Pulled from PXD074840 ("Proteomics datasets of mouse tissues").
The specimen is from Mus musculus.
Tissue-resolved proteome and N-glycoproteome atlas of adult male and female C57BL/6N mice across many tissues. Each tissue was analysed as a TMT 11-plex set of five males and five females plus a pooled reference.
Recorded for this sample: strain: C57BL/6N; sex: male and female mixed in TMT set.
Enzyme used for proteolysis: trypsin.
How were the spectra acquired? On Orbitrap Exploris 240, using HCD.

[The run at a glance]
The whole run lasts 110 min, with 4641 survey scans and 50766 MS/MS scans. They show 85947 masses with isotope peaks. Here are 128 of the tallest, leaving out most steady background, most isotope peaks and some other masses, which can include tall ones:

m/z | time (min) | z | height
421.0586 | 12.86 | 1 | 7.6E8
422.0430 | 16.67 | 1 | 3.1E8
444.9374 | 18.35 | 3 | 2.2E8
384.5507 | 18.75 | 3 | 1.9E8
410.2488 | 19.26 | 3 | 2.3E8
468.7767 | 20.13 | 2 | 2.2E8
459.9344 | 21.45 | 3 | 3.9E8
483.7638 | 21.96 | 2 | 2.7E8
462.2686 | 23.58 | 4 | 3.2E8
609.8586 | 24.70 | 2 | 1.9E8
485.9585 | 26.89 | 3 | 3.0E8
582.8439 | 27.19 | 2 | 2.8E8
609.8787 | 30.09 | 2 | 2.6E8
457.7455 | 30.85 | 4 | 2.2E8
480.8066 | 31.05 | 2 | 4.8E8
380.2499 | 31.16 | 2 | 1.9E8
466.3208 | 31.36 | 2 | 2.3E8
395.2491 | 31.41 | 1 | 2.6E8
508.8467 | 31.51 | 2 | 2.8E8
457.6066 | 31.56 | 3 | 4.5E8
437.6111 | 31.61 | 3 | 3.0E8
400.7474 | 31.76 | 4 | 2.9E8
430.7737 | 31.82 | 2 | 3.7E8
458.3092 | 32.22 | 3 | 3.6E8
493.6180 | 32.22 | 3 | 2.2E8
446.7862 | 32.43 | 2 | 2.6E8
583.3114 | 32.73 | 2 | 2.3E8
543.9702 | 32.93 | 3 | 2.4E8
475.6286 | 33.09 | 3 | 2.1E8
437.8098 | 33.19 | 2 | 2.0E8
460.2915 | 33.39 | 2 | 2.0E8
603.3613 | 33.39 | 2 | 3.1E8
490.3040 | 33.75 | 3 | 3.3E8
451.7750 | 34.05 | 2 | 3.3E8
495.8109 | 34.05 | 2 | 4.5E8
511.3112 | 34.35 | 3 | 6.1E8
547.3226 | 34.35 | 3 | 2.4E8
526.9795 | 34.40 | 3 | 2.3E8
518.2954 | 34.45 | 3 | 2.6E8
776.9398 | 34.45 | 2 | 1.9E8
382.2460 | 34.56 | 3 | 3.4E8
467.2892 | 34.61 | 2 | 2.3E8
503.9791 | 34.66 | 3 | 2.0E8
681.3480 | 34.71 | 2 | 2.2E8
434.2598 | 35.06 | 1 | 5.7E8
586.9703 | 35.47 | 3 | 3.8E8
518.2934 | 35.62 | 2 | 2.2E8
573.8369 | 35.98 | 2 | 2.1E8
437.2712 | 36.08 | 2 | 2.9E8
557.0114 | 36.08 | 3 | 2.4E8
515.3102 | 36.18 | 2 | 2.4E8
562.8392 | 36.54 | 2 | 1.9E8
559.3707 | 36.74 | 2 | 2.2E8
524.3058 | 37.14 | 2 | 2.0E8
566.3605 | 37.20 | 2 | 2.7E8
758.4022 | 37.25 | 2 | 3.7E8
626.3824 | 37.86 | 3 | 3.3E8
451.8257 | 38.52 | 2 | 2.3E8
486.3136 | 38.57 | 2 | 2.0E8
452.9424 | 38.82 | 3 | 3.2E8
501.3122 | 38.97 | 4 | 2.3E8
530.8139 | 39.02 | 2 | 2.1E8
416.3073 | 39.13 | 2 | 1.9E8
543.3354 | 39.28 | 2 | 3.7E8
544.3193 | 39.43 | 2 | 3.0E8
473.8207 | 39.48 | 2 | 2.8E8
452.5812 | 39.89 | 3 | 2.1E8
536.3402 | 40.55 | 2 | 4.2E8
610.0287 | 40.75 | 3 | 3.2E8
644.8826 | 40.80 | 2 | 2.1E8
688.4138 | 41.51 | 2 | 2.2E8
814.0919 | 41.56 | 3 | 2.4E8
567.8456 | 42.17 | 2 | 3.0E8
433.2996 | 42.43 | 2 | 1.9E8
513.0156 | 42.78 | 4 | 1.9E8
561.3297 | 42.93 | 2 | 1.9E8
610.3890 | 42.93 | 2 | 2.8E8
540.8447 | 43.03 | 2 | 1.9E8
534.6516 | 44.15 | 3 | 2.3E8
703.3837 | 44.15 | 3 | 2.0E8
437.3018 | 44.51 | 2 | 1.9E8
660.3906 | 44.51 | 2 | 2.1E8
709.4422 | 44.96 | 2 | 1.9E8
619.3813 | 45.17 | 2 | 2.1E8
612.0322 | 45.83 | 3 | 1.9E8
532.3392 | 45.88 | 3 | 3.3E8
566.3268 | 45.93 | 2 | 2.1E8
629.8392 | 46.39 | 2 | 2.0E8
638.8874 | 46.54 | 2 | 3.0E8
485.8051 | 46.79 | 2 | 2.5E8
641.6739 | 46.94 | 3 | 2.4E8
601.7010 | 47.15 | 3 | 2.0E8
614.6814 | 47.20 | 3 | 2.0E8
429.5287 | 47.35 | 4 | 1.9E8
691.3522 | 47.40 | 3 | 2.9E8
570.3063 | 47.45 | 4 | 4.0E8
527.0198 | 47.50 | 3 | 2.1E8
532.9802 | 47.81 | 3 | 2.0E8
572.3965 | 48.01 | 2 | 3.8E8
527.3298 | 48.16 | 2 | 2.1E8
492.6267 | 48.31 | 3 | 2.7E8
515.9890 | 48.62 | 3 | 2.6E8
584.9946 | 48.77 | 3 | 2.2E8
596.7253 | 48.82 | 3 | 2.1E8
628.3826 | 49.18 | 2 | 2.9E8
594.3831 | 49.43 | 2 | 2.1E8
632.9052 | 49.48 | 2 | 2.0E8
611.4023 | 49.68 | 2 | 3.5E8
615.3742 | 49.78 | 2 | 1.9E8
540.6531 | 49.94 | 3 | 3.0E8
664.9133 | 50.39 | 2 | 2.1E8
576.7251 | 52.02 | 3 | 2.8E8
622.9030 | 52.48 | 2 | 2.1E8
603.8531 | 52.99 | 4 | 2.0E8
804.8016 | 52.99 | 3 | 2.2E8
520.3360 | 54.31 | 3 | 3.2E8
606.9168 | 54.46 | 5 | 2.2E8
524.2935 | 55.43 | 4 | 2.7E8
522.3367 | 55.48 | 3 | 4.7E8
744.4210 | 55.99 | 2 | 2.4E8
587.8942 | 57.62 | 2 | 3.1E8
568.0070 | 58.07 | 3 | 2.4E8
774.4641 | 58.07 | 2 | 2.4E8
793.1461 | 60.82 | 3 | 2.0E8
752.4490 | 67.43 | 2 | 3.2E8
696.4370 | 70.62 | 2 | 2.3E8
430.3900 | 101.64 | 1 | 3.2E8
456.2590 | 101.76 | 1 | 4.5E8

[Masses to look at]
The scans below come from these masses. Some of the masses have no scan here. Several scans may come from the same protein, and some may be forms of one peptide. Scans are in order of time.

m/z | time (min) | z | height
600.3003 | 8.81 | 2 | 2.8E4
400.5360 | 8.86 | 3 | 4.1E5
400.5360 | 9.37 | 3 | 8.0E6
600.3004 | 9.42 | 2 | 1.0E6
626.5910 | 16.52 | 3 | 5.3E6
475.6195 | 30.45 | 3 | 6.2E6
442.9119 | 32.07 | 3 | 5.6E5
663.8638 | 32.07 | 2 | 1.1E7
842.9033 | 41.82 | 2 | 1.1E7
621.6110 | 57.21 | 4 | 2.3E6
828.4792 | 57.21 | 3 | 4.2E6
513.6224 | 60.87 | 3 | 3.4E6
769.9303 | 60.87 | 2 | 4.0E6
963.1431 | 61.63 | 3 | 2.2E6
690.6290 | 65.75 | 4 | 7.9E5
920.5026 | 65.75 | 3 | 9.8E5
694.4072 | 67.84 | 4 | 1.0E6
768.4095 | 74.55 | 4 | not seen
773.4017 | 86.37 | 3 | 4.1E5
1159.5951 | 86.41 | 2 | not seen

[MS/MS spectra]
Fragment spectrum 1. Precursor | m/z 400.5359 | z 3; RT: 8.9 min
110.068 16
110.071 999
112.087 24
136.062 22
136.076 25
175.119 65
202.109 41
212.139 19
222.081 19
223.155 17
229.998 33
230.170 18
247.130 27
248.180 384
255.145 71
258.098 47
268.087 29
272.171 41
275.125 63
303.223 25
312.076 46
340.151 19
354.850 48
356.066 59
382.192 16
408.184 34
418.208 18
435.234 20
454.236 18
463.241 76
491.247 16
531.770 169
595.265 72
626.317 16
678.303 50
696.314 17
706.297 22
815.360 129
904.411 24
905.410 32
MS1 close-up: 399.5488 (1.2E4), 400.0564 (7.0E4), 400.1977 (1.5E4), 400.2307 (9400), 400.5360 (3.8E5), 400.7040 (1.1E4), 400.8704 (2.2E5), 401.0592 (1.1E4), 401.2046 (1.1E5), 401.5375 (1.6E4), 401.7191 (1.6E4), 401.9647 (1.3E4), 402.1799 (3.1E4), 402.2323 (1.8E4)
Ion assignments: y1 +R 175.119; y2 +P 272.171; y3 +Y 435.234; y4 +C[Carbamidomethyl] 595.265; y5 +T 696.314; y2-NH3 255.145; y3-NH3 418.208; y5-H2O 678.303; y6-H2O 815.360; y6-H2O++ 408.184; immonium H 110.071; immonium R-NH3 112.087; immonium Y 136.076; cleaved tag 230.170
What it could be:
1. [TMT6plex]-HHTC[Carbamidomethyl]YPR | confident, 99%

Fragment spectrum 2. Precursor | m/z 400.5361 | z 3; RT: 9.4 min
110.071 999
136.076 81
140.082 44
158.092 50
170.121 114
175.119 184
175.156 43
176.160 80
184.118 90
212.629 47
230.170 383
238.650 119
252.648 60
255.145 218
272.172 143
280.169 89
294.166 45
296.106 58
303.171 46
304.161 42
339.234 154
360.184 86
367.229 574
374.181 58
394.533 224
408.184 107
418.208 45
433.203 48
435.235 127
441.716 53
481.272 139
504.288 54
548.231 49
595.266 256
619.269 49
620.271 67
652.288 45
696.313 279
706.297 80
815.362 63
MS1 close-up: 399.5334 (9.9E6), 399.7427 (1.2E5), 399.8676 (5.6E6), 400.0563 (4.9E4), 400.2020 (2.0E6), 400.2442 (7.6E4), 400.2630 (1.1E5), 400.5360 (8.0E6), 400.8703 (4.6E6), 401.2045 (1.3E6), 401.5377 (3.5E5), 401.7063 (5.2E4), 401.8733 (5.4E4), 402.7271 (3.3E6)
The same precursor as scan 1. The peaks in common include that scan's y1, y2, y3, y4 and y5.
Ion assignments: y1 +R 175.119; y2 +P 272.172; y3 +Y 435.235; y4 +C[Carbamidomethyl] 595.266; y5 +T 696.313; b1 +[TMT6plex]-H 367.229; b1++ 184.118; b2 +H 504.288; b2++ 252.648; b3++ +T 303.171; y1-NH3 158.092; y2-NH3 255.145; y3-NH3 418.208; y6-H2O 815.362; y6-H2O++ 408.184; b3-H2O++ 294.166; b4-H2O++ 374.181; a1 339.234; p-H2O+++ 394.533; immonium H 110.071; immonium Y 136.076; cleaved tag 230.170
What it could be:
1. [TMT6plex]-HHTC[Carbamidomethyl]YPR | confident, 99%
Probable second peptide in the scan: [TMT6plex]-HGGPADEER, charge 3, m/z 399.53; its peaks: y2 304.161; y3 433.203; b3 481.272; y4 548.231; y5 619.269

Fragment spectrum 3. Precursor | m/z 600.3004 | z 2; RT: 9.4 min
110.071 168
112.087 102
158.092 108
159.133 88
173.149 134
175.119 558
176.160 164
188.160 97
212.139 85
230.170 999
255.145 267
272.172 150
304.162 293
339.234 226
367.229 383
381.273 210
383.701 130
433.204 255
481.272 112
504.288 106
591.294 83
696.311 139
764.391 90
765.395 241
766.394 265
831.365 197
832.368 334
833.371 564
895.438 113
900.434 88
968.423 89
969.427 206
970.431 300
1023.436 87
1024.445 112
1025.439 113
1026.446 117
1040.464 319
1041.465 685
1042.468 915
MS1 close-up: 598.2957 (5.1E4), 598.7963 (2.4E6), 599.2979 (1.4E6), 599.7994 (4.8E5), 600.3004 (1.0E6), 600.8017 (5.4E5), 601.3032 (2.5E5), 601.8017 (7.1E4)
Same neutral mass as scan 2, in a different charge state and at about the same time. The peaks in common include scan 2's b1, b2, y1, y2 and y5.
Ion assignments: y1 +R 175.119; y2 +P 272.172; y5 +TC[Carbamidomethyl]Y 696.311; y6 +H 833.371; b1 +[TMT6plex]-H 367.229; b2 +H 504.288; y1-NH3 158.092; y2-NH3 255.145; a1 339.234; p-H2O++ 591.294; immonium H 110.071; immonium R-NH3 112.087; cleaved tag 230.170
What it could be:
1. [TMT6plex]-HHTC[Carbamidomethyl]YPR | confident, 99%

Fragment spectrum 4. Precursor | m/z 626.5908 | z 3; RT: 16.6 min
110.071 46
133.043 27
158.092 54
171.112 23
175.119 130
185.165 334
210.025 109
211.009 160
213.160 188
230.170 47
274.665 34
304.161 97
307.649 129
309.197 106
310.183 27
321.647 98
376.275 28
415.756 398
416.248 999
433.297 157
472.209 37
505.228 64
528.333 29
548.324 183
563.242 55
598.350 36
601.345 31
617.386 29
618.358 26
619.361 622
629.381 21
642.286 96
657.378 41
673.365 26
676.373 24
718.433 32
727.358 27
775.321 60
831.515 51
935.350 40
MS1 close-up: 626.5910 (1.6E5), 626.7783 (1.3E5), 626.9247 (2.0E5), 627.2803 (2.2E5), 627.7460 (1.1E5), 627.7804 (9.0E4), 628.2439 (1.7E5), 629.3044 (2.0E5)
Ion assignments: y1 +R 175.119; y2 +E 304.161; y5 +GSD 563.242; y7 +PD 775.321; y8 +C[Carbamidomethyl] 935.350; b2 +[TMT6plex]-C[Carbamidomethyl]D 505.228; b3 +H 642.286; b3++ 321.647; b6++ +VSD 472.209; y1-NH3 158.092; immonium H 110.071; immonium C(cam) 133.043; cleaved tag 230.170
What it could be:
1. [TMT6plex]-C[Carbamidomethyl]DHVSDC[Carbamidomethyl]PDGSDER | confident, 99%

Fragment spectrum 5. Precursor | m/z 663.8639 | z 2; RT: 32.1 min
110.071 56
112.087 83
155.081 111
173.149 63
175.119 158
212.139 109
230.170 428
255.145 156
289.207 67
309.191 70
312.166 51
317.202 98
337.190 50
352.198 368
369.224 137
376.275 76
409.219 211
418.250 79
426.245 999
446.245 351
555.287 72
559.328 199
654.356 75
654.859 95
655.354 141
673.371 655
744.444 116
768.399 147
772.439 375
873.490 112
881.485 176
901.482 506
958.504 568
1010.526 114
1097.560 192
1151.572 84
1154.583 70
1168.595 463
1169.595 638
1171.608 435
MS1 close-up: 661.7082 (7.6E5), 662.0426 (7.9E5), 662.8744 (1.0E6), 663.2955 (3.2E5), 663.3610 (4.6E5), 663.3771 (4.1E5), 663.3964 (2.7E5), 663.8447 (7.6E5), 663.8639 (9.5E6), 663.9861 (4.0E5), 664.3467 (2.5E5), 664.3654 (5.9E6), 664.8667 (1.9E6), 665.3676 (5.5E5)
Ion assignments: y1 +R 175.119; y3 +PP 369.224; y4 +G 426.245; y5 +E 555.287; y6 +V 654.356; y7 +N 768.399; y8 +I 881.485; y9 +E 1010.526; b1 +[TMT6plex]-S 317.202; b2 +E 446.245; b3 +I 559.328; b4 +N 673.371; b5 +V 772.439; b6 +E 901.482; b7 +G 958.504; y2-NH3 255.145; y3-NH3 352.198; y4-NH3 409.219; a1 289.207; a2 418.250; a5 744.444; a6 873.490; p-H2O++ 654.859; p-NH3++ 655.354; internal-GP 155.081; immonium R-NH3 112.087; cleaved tag 230.170
What it could be:
1. [TMT6plex]-SEINVEGPPR | confident, 99%

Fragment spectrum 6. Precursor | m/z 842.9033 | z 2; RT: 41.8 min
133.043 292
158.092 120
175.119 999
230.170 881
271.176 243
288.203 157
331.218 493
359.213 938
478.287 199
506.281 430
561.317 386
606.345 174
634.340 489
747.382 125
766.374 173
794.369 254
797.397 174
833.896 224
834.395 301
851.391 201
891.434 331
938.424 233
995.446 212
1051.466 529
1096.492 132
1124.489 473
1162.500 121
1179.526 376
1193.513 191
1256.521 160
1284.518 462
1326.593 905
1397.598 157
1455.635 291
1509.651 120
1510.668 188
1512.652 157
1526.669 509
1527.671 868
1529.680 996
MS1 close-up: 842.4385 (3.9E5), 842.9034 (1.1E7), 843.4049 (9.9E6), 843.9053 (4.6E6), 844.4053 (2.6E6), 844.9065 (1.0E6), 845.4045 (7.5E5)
Ion assignments: y1 +R 175.119; y2 +L 288.203; y4 +C[Carbamidomethyl]I 561.317; y6 +GE 747.382; y8 +GS 891.434; y9 +C[Carbamidomethyl] 1051.466; y10 +Q 1179.526; y11 +F 1326.593; b1 +[TMT6plex]-E 359.213; b2 +F 506.281; b3 +Q 634.340; b4 +C[Carbamidomethyl] 794.369; b5 +G 851.391; b6 +S 938.424; b7 +G 995.446; b8 +E 1124.489; b9 +C[Carbamidomethyl] 1284.518; b10 +I 1397.598; y1-NH3 158.092; y2-NH3 271.176; y10-NH3 1162.500; a1 331.218; a2 478.287; a3 606.345; a4 766.374; a8 1096.492; a9 1256.521; p-H2O++ 833.896; p-NH3++ 834.395; immonium C(cam) 133.043; cleaved tag 230.170
What it could be:
1. [TMT6plex]-EFQC[Carbamidomethyl]GSGEC[Carbamidomethyl]ILR | confident, 99%

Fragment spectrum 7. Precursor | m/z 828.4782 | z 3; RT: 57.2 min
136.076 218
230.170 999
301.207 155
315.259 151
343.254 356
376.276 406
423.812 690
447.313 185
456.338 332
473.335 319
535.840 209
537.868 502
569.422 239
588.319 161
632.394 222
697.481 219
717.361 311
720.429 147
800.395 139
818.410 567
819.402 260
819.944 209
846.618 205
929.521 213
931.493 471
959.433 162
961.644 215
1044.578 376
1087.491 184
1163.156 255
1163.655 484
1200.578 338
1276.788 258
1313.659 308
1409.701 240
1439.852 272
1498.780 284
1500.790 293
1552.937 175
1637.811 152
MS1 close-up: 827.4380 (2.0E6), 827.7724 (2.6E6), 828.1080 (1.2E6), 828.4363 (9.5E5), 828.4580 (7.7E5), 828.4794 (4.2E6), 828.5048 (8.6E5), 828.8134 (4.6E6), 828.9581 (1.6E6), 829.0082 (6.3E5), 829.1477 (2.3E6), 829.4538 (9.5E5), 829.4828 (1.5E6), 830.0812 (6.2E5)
Ion assignments: y1 +K[TMT6plex] 376.276; y3 +LK[TMT6plex] 846.618; y3++ 423.812; y4 +D 961.644; y5++ +I 537.868; y7 +SD 1276.788; y8 +Y 1439.852; y8++ 720.429; y9 +L 1552.937; b1 +[TMT6plex]-A 301.207; b4 +GTE 588.319; b5 +E 717.361; b6 +T 818.410; b7 +I 931.493; b8 +L 1044.578; b11 +YSD 1409.701; b13 +ID 1637.811; b6-H2O 800.395; immonium Y 136.076; cleaved tag 230.170
What it could be:
1. [TMT6plex]-AGTEETILYSDIDLK[TMT6plex]K[TMT6plex] | confident, 99%

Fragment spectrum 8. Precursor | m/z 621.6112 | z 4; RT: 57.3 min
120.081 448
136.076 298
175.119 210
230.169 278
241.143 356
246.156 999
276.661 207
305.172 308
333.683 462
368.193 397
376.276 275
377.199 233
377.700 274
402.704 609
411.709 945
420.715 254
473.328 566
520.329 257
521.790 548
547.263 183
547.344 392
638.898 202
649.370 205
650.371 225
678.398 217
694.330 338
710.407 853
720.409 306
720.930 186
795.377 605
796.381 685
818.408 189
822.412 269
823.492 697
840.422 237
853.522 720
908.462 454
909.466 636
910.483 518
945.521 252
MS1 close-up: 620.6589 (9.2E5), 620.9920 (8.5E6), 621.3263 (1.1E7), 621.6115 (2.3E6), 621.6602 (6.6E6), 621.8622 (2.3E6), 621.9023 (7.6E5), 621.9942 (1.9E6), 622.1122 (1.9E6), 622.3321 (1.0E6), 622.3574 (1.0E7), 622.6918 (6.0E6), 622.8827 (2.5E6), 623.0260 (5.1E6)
Ion assignments: y1 +K[TMT6plex] 376.276; y7++ 638.898; b6 818.408; immonium Y 136.076; cleaved tag 230.169
What it could be:
1. [TMT6plex]-AGTEETILYSDIDLK[TMT6plex]K[TMT6plex] | possible, 60%
Probable second peptide in the scan: [TMT6plex]-FAVYLPPQAESGK[TMT6plex], charge 3, m/z 622.36; its peaks: y3 520.329; b3 547.344; y4 649.370; b4 710.407; y5 720.409; b5 823.492; y7 945.521

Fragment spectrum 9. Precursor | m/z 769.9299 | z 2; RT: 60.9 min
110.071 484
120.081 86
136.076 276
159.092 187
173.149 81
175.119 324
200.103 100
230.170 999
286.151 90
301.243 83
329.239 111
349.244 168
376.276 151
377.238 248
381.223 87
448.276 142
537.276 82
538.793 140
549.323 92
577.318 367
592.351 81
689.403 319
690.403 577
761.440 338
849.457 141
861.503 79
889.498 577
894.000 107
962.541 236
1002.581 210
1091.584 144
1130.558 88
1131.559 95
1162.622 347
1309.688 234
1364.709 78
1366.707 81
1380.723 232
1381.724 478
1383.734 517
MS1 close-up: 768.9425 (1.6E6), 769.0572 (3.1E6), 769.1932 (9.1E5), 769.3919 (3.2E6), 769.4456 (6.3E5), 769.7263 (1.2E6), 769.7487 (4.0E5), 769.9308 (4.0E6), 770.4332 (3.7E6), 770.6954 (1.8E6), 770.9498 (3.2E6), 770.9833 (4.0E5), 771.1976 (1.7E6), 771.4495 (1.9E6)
Ion assignments: y1 +R 175.119; y4 +YAQ 537.276; y7 +AQI 849.457; y8 +L 962.541; y9 +E 1091.584; y10 +A 1162.622; b1 +[TMT6plex]-F 377.238; b2 +A 448.276; b3 +E 577.318; b4 +L 690.403; b5 +A 761.440; b6 +Q 889.498; b7 +I 1002.581; y2-NH3 286.151; a1 349.244; a3 549.323; a6 861.503; internal-AQ 200.103; immonium F 120.081; immonium Y 136.076; cleaved tag 230.170
What it could be:
1. [TMT6plex]-FAELAQIYAQR | confident, 99%

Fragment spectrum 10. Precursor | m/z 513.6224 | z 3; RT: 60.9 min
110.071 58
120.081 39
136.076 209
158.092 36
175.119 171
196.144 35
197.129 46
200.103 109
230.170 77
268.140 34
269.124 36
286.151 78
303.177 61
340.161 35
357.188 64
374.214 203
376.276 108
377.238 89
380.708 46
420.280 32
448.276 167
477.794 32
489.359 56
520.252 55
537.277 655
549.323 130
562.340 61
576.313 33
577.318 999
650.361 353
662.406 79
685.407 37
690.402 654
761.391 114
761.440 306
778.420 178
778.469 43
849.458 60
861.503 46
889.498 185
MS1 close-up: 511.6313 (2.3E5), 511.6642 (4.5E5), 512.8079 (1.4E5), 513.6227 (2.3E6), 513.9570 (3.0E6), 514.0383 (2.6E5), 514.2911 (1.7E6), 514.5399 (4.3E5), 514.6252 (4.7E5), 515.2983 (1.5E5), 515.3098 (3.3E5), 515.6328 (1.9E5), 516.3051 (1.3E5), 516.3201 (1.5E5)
The same neutral mass as scan 9, in a different charge state and at about the same time. Shared peaks include scan 9's b2, b3, b4, b5, b6, y1, y4 and y7.
Ion assignments: y1 +R 175.119; y2 +Q 303.177; y3 +A 374.214; y4 +Y 537.277; y5 +I 650.361; y6 +Q 778.420; y7 +A 849.458; b1 +[TMT6plex]-F 377.238; b2 +A 448.276; b3 +E 577.318; b4 +L 690.402; b5 +A 761.440; b6 +Q 889.498; y1-NH3 158.092; y2-NH3 286.151; y3-NH3 357.188; y4-NH3 520.252; y6-NH3 761.391; a2 420.280; a3 549.323; a4 662.406; a6 861.503; internal-AQ 200.103; immonium F 120.081; immonium Y 136.076; cleaved tag 230.170
What it could be:
1. [TMT6plex]-FAELAQIYAQR | confident, 99%

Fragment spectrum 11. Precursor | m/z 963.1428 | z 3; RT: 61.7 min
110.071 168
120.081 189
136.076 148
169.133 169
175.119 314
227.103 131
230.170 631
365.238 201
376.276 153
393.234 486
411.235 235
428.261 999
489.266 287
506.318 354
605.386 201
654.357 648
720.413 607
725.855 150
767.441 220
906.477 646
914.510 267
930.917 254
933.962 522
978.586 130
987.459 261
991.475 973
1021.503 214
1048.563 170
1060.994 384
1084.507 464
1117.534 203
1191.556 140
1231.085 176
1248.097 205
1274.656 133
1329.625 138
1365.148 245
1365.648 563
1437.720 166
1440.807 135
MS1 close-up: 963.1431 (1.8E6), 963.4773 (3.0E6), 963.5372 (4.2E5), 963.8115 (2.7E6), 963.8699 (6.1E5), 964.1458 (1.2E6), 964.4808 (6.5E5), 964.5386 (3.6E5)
Ion assignments: y1 +R 175.119; y4 +PVG 428.261; y6 +PE 654.357; y7 +L 767.441; y8 +F 914.510; y11 +SC[Carbamidomethyl]I 1274.656; y12 +Y 1437.720; y16++ 933.962; y17++ +D 991.475; y19++ +AD 1084.507; y21++ +VD 1191.556; y22++ +I 1248.097; b1 +[TMT6plex]-Y 393.234; b2 +I 506.318; b3 +V 605.386; b4 +D 720.413; b6 +AD 906.477; b7 +D 1021.503; b11++ 725.855; b14++ +YSC[Carbamidomethyl] 930.917; b15++ +I 987.459; b16++ +F 1060.994; b17++ +L 1117.534; y4-NH3 411.235; a1 365.238; internal-PE 227.103; immonium F 120.081; immonium Y 136.076; cleaved tag 230.170
What it could be:
1. [TMT6plex]-YIVDADDRSGEYSC[Carbamidomethyl]IFLPEPVGR | confident, 99%

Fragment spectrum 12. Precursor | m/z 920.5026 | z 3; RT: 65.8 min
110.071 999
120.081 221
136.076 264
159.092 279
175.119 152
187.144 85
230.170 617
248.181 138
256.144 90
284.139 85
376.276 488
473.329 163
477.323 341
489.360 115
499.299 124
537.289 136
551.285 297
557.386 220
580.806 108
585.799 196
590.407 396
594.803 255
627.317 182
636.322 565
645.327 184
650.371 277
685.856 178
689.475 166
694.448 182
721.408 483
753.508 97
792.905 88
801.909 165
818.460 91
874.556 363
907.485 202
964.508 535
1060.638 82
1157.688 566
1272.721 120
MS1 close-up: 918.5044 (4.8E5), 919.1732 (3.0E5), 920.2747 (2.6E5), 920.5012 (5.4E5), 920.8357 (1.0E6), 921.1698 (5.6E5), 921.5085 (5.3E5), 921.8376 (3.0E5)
Ion assignments: y1 +K[TMT6plex] 376.276; y2 +T 477.323; y3 +L 590.407; y4 +V 689.475; y6 +GQ 874.556; y7 +W 1060.638; y8 +P 1157.688; y9 +D 1272.721; b4 650.371; b5 +A 721.408; b6 +W 907.485; b7 +G 964.508; b8++ +H 551.285; b9++ +S 594.803; b10++ +T 645.327; b13++ +VVD 801.909; b9-H2O++ 585.799; b10-H2O++ 636.322; b11-H2O++ 685.856; b13-H2O++ 792.905; internal-PW-CO 256.144; internal-PW 284.139; immonium H 110.071; immonium Y 136.076; immonium W 159.092; cleaved tag 230.170
What it could be:
1. [TMT6plex]-ASYVAWGHSTVVDPWGQVLTK[TMT6plex] | confident, 99%

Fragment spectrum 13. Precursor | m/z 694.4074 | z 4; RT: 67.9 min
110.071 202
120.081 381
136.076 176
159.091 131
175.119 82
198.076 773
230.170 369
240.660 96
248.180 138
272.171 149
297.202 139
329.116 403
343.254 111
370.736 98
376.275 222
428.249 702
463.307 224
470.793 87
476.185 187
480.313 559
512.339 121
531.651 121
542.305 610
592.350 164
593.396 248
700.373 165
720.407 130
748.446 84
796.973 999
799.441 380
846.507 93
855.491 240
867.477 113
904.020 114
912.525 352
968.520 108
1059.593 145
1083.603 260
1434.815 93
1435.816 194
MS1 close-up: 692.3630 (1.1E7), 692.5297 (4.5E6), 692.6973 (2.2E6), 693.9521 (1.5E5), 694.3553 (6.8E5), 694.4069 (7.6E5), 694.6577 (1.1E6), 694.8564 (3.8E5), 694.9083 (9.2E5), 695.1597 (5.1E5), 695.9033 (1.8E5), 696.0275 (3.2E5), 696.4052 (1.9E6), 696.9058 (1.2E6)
Ion assignments: y1 +K[TMT6plex] 376.275; y2 +S 463.307; y3 +E 592.350; y4 +Q 720.407; y5 +F 867.477; y6 +T 968.520; y9++ +GK[TMT6plex]I 748.446; y10++ +P 796.973; y10+++ 531.651; y11++ +V 846.507; y12++ +D 904.020; b1 +[TMT6plex]-I 343.254; b2 +H 480.313; b2++ 240.660; b3 +L 593.396; b3++ 297.202; b4++ +F 370.736; b5 +D 855.491; b5++ 428.249; b7 +ID 1083.603; b7++ 542.305; internal-PGK[TMT6plex] 512.339; immonium H 110.071; immonium F 120.081; cleaved tag 230.170
What it could be:
1. [TMT6plex]-IHLFDIDVPGK[TMT6plex]ITFQESK[TMT6plex] | confident, 99%

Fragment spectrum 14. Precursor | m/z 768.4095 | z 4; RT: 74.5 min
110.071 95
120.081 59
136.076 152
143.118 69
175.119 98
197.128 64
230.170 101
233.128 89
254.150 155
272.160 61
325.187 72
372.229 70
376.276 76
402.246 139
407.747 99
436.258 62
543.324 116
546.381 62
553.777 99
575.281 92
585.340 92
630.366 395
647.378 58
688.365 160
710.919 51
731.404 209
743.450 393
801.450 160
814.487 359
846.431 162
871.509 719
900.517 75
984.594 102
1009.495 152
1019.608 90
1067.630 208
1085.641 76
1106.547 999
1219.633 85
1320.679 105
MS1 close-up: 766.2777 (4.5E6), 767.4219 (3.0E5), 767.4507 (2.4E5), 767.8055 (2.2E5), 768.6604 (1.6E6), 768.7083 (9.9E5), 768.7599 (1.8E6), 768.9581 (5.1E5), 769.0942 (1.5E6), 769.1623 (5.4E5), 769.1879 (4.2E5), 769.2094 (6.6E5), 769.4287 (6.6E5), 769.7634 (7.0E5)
Ion assignments: y1 +R 175.119; b3 +[TMT6plex]-GC[Carbamidomethyl]Q 575.281; b4 +L 688.365; b5 +L 801.450; b6 +V 900.517; immonium H 110.071; immonium F 120.081; immonium Y 136.076; cleaved tag 230.170
What it could be:
1. [TMT6plex]-GC[Carbamidomethyl]QLLVYPGAFNLTTGPAHWELLQR | possible, 60%
Probable second peptide in the scan: [TMT6plex]-ALSEIAGITLPYDTLDQVR, charge 3, m/z 768.76; its peaks: y3 402.246; b4 630.366; y6 731.404; b5 743.450; b6 814.487; y7 846.431; b7 871.509; b8 984.594; y8 1009.495; b9 1085.641; y9 1106.547; y10 1219.633; y11 1320.679

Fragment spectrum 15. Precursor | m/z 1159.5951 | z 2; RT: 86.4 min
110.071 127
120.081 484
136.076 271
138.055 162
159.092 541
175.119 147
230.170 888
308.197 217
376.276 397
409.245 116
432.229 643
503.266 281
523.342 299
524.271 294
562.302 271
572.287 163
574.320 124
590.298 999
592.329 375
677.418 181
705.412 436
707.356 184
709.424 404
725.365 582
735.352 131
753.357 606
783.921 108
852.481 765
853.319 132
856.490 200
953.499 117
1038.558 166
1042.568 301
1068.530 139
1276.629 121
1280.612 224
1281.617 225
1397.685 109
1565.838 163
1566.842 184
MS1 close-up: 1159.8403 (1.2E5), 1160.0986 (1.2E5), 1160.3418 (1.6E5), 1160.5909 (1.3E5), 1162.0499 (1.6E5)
Ion assignments: y1 +K[TMT6plex] 376.276; y2 +F 523.342; y3 +W 709.424; y4 +F 856.490; y5 +W 1042.568; y10 1565.838; b2 +[TMT6plex]-SD 432.229; b3 +A 503.266; b4 +S 590.298; b5 +Y 753.357; b10 1276.629; b4-H2O 572.287; b5-H2O 735.352; a4 562.302; a5 725.365; internal-PPI 308.197; internal-PPIT 409.245; internal-PPITD 524.271; immonium F 120.081; immonium Y 136.076; immonium W 159.092; cleaved tag 230.170; y10 M+1 1566.842
What it could be:
1. [TMT6plex]-SDASYPPITDWFWFK[TMT6plex] | confident, 99%

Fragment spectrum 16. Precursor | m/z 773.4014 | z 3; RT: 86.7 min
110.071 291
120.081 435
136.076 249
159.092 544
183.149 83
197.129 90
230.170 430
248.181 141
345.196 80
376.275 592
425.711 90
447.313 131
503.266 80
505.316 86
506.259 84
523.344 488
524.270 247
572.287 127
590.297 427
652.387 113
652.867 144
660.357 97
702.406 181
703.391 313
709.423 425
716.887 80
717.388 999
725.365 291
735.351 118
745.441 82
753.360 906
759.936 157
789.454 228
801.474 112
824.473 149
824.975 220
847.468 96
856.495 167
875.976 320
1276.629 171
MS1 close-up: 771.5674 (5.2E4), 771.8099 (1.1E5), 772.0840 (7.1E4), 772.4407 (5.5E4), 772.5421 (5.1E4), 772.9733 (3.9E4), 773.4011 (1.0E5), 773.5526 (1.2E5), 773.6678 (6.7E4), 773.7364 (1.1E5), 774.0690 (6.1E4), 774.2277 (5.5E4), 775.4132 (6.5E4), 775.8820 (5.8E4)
The same neutral mass as scan 15, at another charge and at about the same time. The peaks in common include that scan's b3, b4, b5, b10, y1, y2, y3 and y4.
Ion assignments: y1 +K[TMT6plex] 376.275; y2 +F 523.344; y3 +W 709.423; y4 +F 856.495; b3 +[TMT6plex]-SDA 503.266; b4 +S 590.297; b5 +Y 753.360; b10 1276.629; b4-H2O 572.287; b5-H2O 735.351; a5 725.365; internal-PPITD 524.270; immonium F 120.081; immonium Y 136.076; immonium W 159.092; cleaved tag 230.170
What it could be:
1. [TMT6plex]-SDASYPPITDWFWFK[TMT6plex] | confident, 99%

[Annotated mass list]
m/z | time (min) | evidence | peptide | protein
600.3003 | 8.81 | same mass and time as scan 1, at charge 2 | [TMT6plex]-HHTC[Carbamidomethyl]YPR | Lrp2
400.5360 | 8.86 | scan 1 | [TMT6plex]-HHTC[Carbamidomethyl]YPR | Lrp2
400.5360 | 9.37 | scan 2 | [TMT6plex]-HHTC[Carbamidomethyl]YPR | Lrp2
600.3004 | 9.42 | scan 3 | [TMT6plex]-HHTC[Carbamidomethyl]YPR | Lrp2
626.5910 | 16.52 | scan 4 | [TMT6plex]-C[Carbamidomethyl]DHVSDC[Carbamidomethyl]PDGSDER | Lrp2
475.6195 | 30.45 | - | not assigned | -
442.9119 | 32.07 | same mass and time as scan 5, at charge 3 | [TMT6plex]-SEINVEGPPR | Bsg
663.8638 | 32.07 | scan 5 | [TMT6plex]-SEINVEGPPR | Bsg
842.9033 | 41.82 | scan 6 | [TMT6plex]-EFQC[Carbamidomethyl]GSGEC[Carbamidomethyl]ILR | Lrp2
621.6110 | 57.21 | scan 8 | [TMT6plex]-AGTEETILYSDIDLK[TMT6plex]K[TMT6plex] (uncertain) | Nit2, if the peptide is right
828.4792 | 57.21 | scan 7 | [TMT6plex]-AGTEETILYSDIDLK[TMT6plex]K[TMT6plex] | Nit2
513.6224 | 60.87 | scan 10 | [TMT6plex]-FAELAQIYAQR | Nit2
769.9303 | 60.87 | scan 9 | [TMT6plex]-FAELAQIYAQR | Nit2
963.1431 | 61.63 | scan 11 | [TMT6plex]-YIVDADDRSGEYSC[Carbamidomethyl]IFLPEPVGR | Bsg
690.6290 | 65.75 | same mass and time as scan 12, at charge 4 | [TMT6plex]-ASYVAWGHSTVVDPWGQVLTK[TMT6plex] | Nit2
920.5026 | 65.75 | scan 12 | [TMT6plex]-ASYVAWGHSTVVDPWGQVLTK[TMT6plex] | Nit2
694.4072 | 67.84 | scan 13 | [TMT6plex]-IHLFDIDVPGK[TMT6plex]ITFQESK[TMT6plex] | Nit2
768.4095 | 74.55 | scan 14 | [TMT6plex]-GC[Carbamidomethyl]QLLVYPGAFNLTTGPAHWELLQR (uncertain) | Nit2, if the peptide is right
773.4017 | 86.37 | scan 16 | [TMT6plex]-SDASYPPITDWFWFK[TMT6plex] | Bsg
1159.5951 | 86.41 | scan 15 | [TMT6plex]-SDASYPPITDWFWFK[TMT6plex] | Bsg

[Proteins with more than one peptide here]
- Scans 1, 2, 3, 4 and 6: 3 peptides of Low-density lipoprotein receptor-related protein 2 (Lrp2, A2ARV4). These scans cover residues 127-140, 187-198 and 262-268 of its 4660 residues.
- Scans 5, 11, 15 and 16: 3 peptides of Basigin (Bsg, P18572). These scans cover residues 190-222 and 244-258 of its 389 residues.
- Scans 7, 9, 10, 12 and 13: 4 peptides of Omega-amidase NIT2 (Nit2, Q9JHW2). These scans cover residues 113-130, 158-168 and 214-250 of its 276 residues. Scans 8 and 14 may belong here too.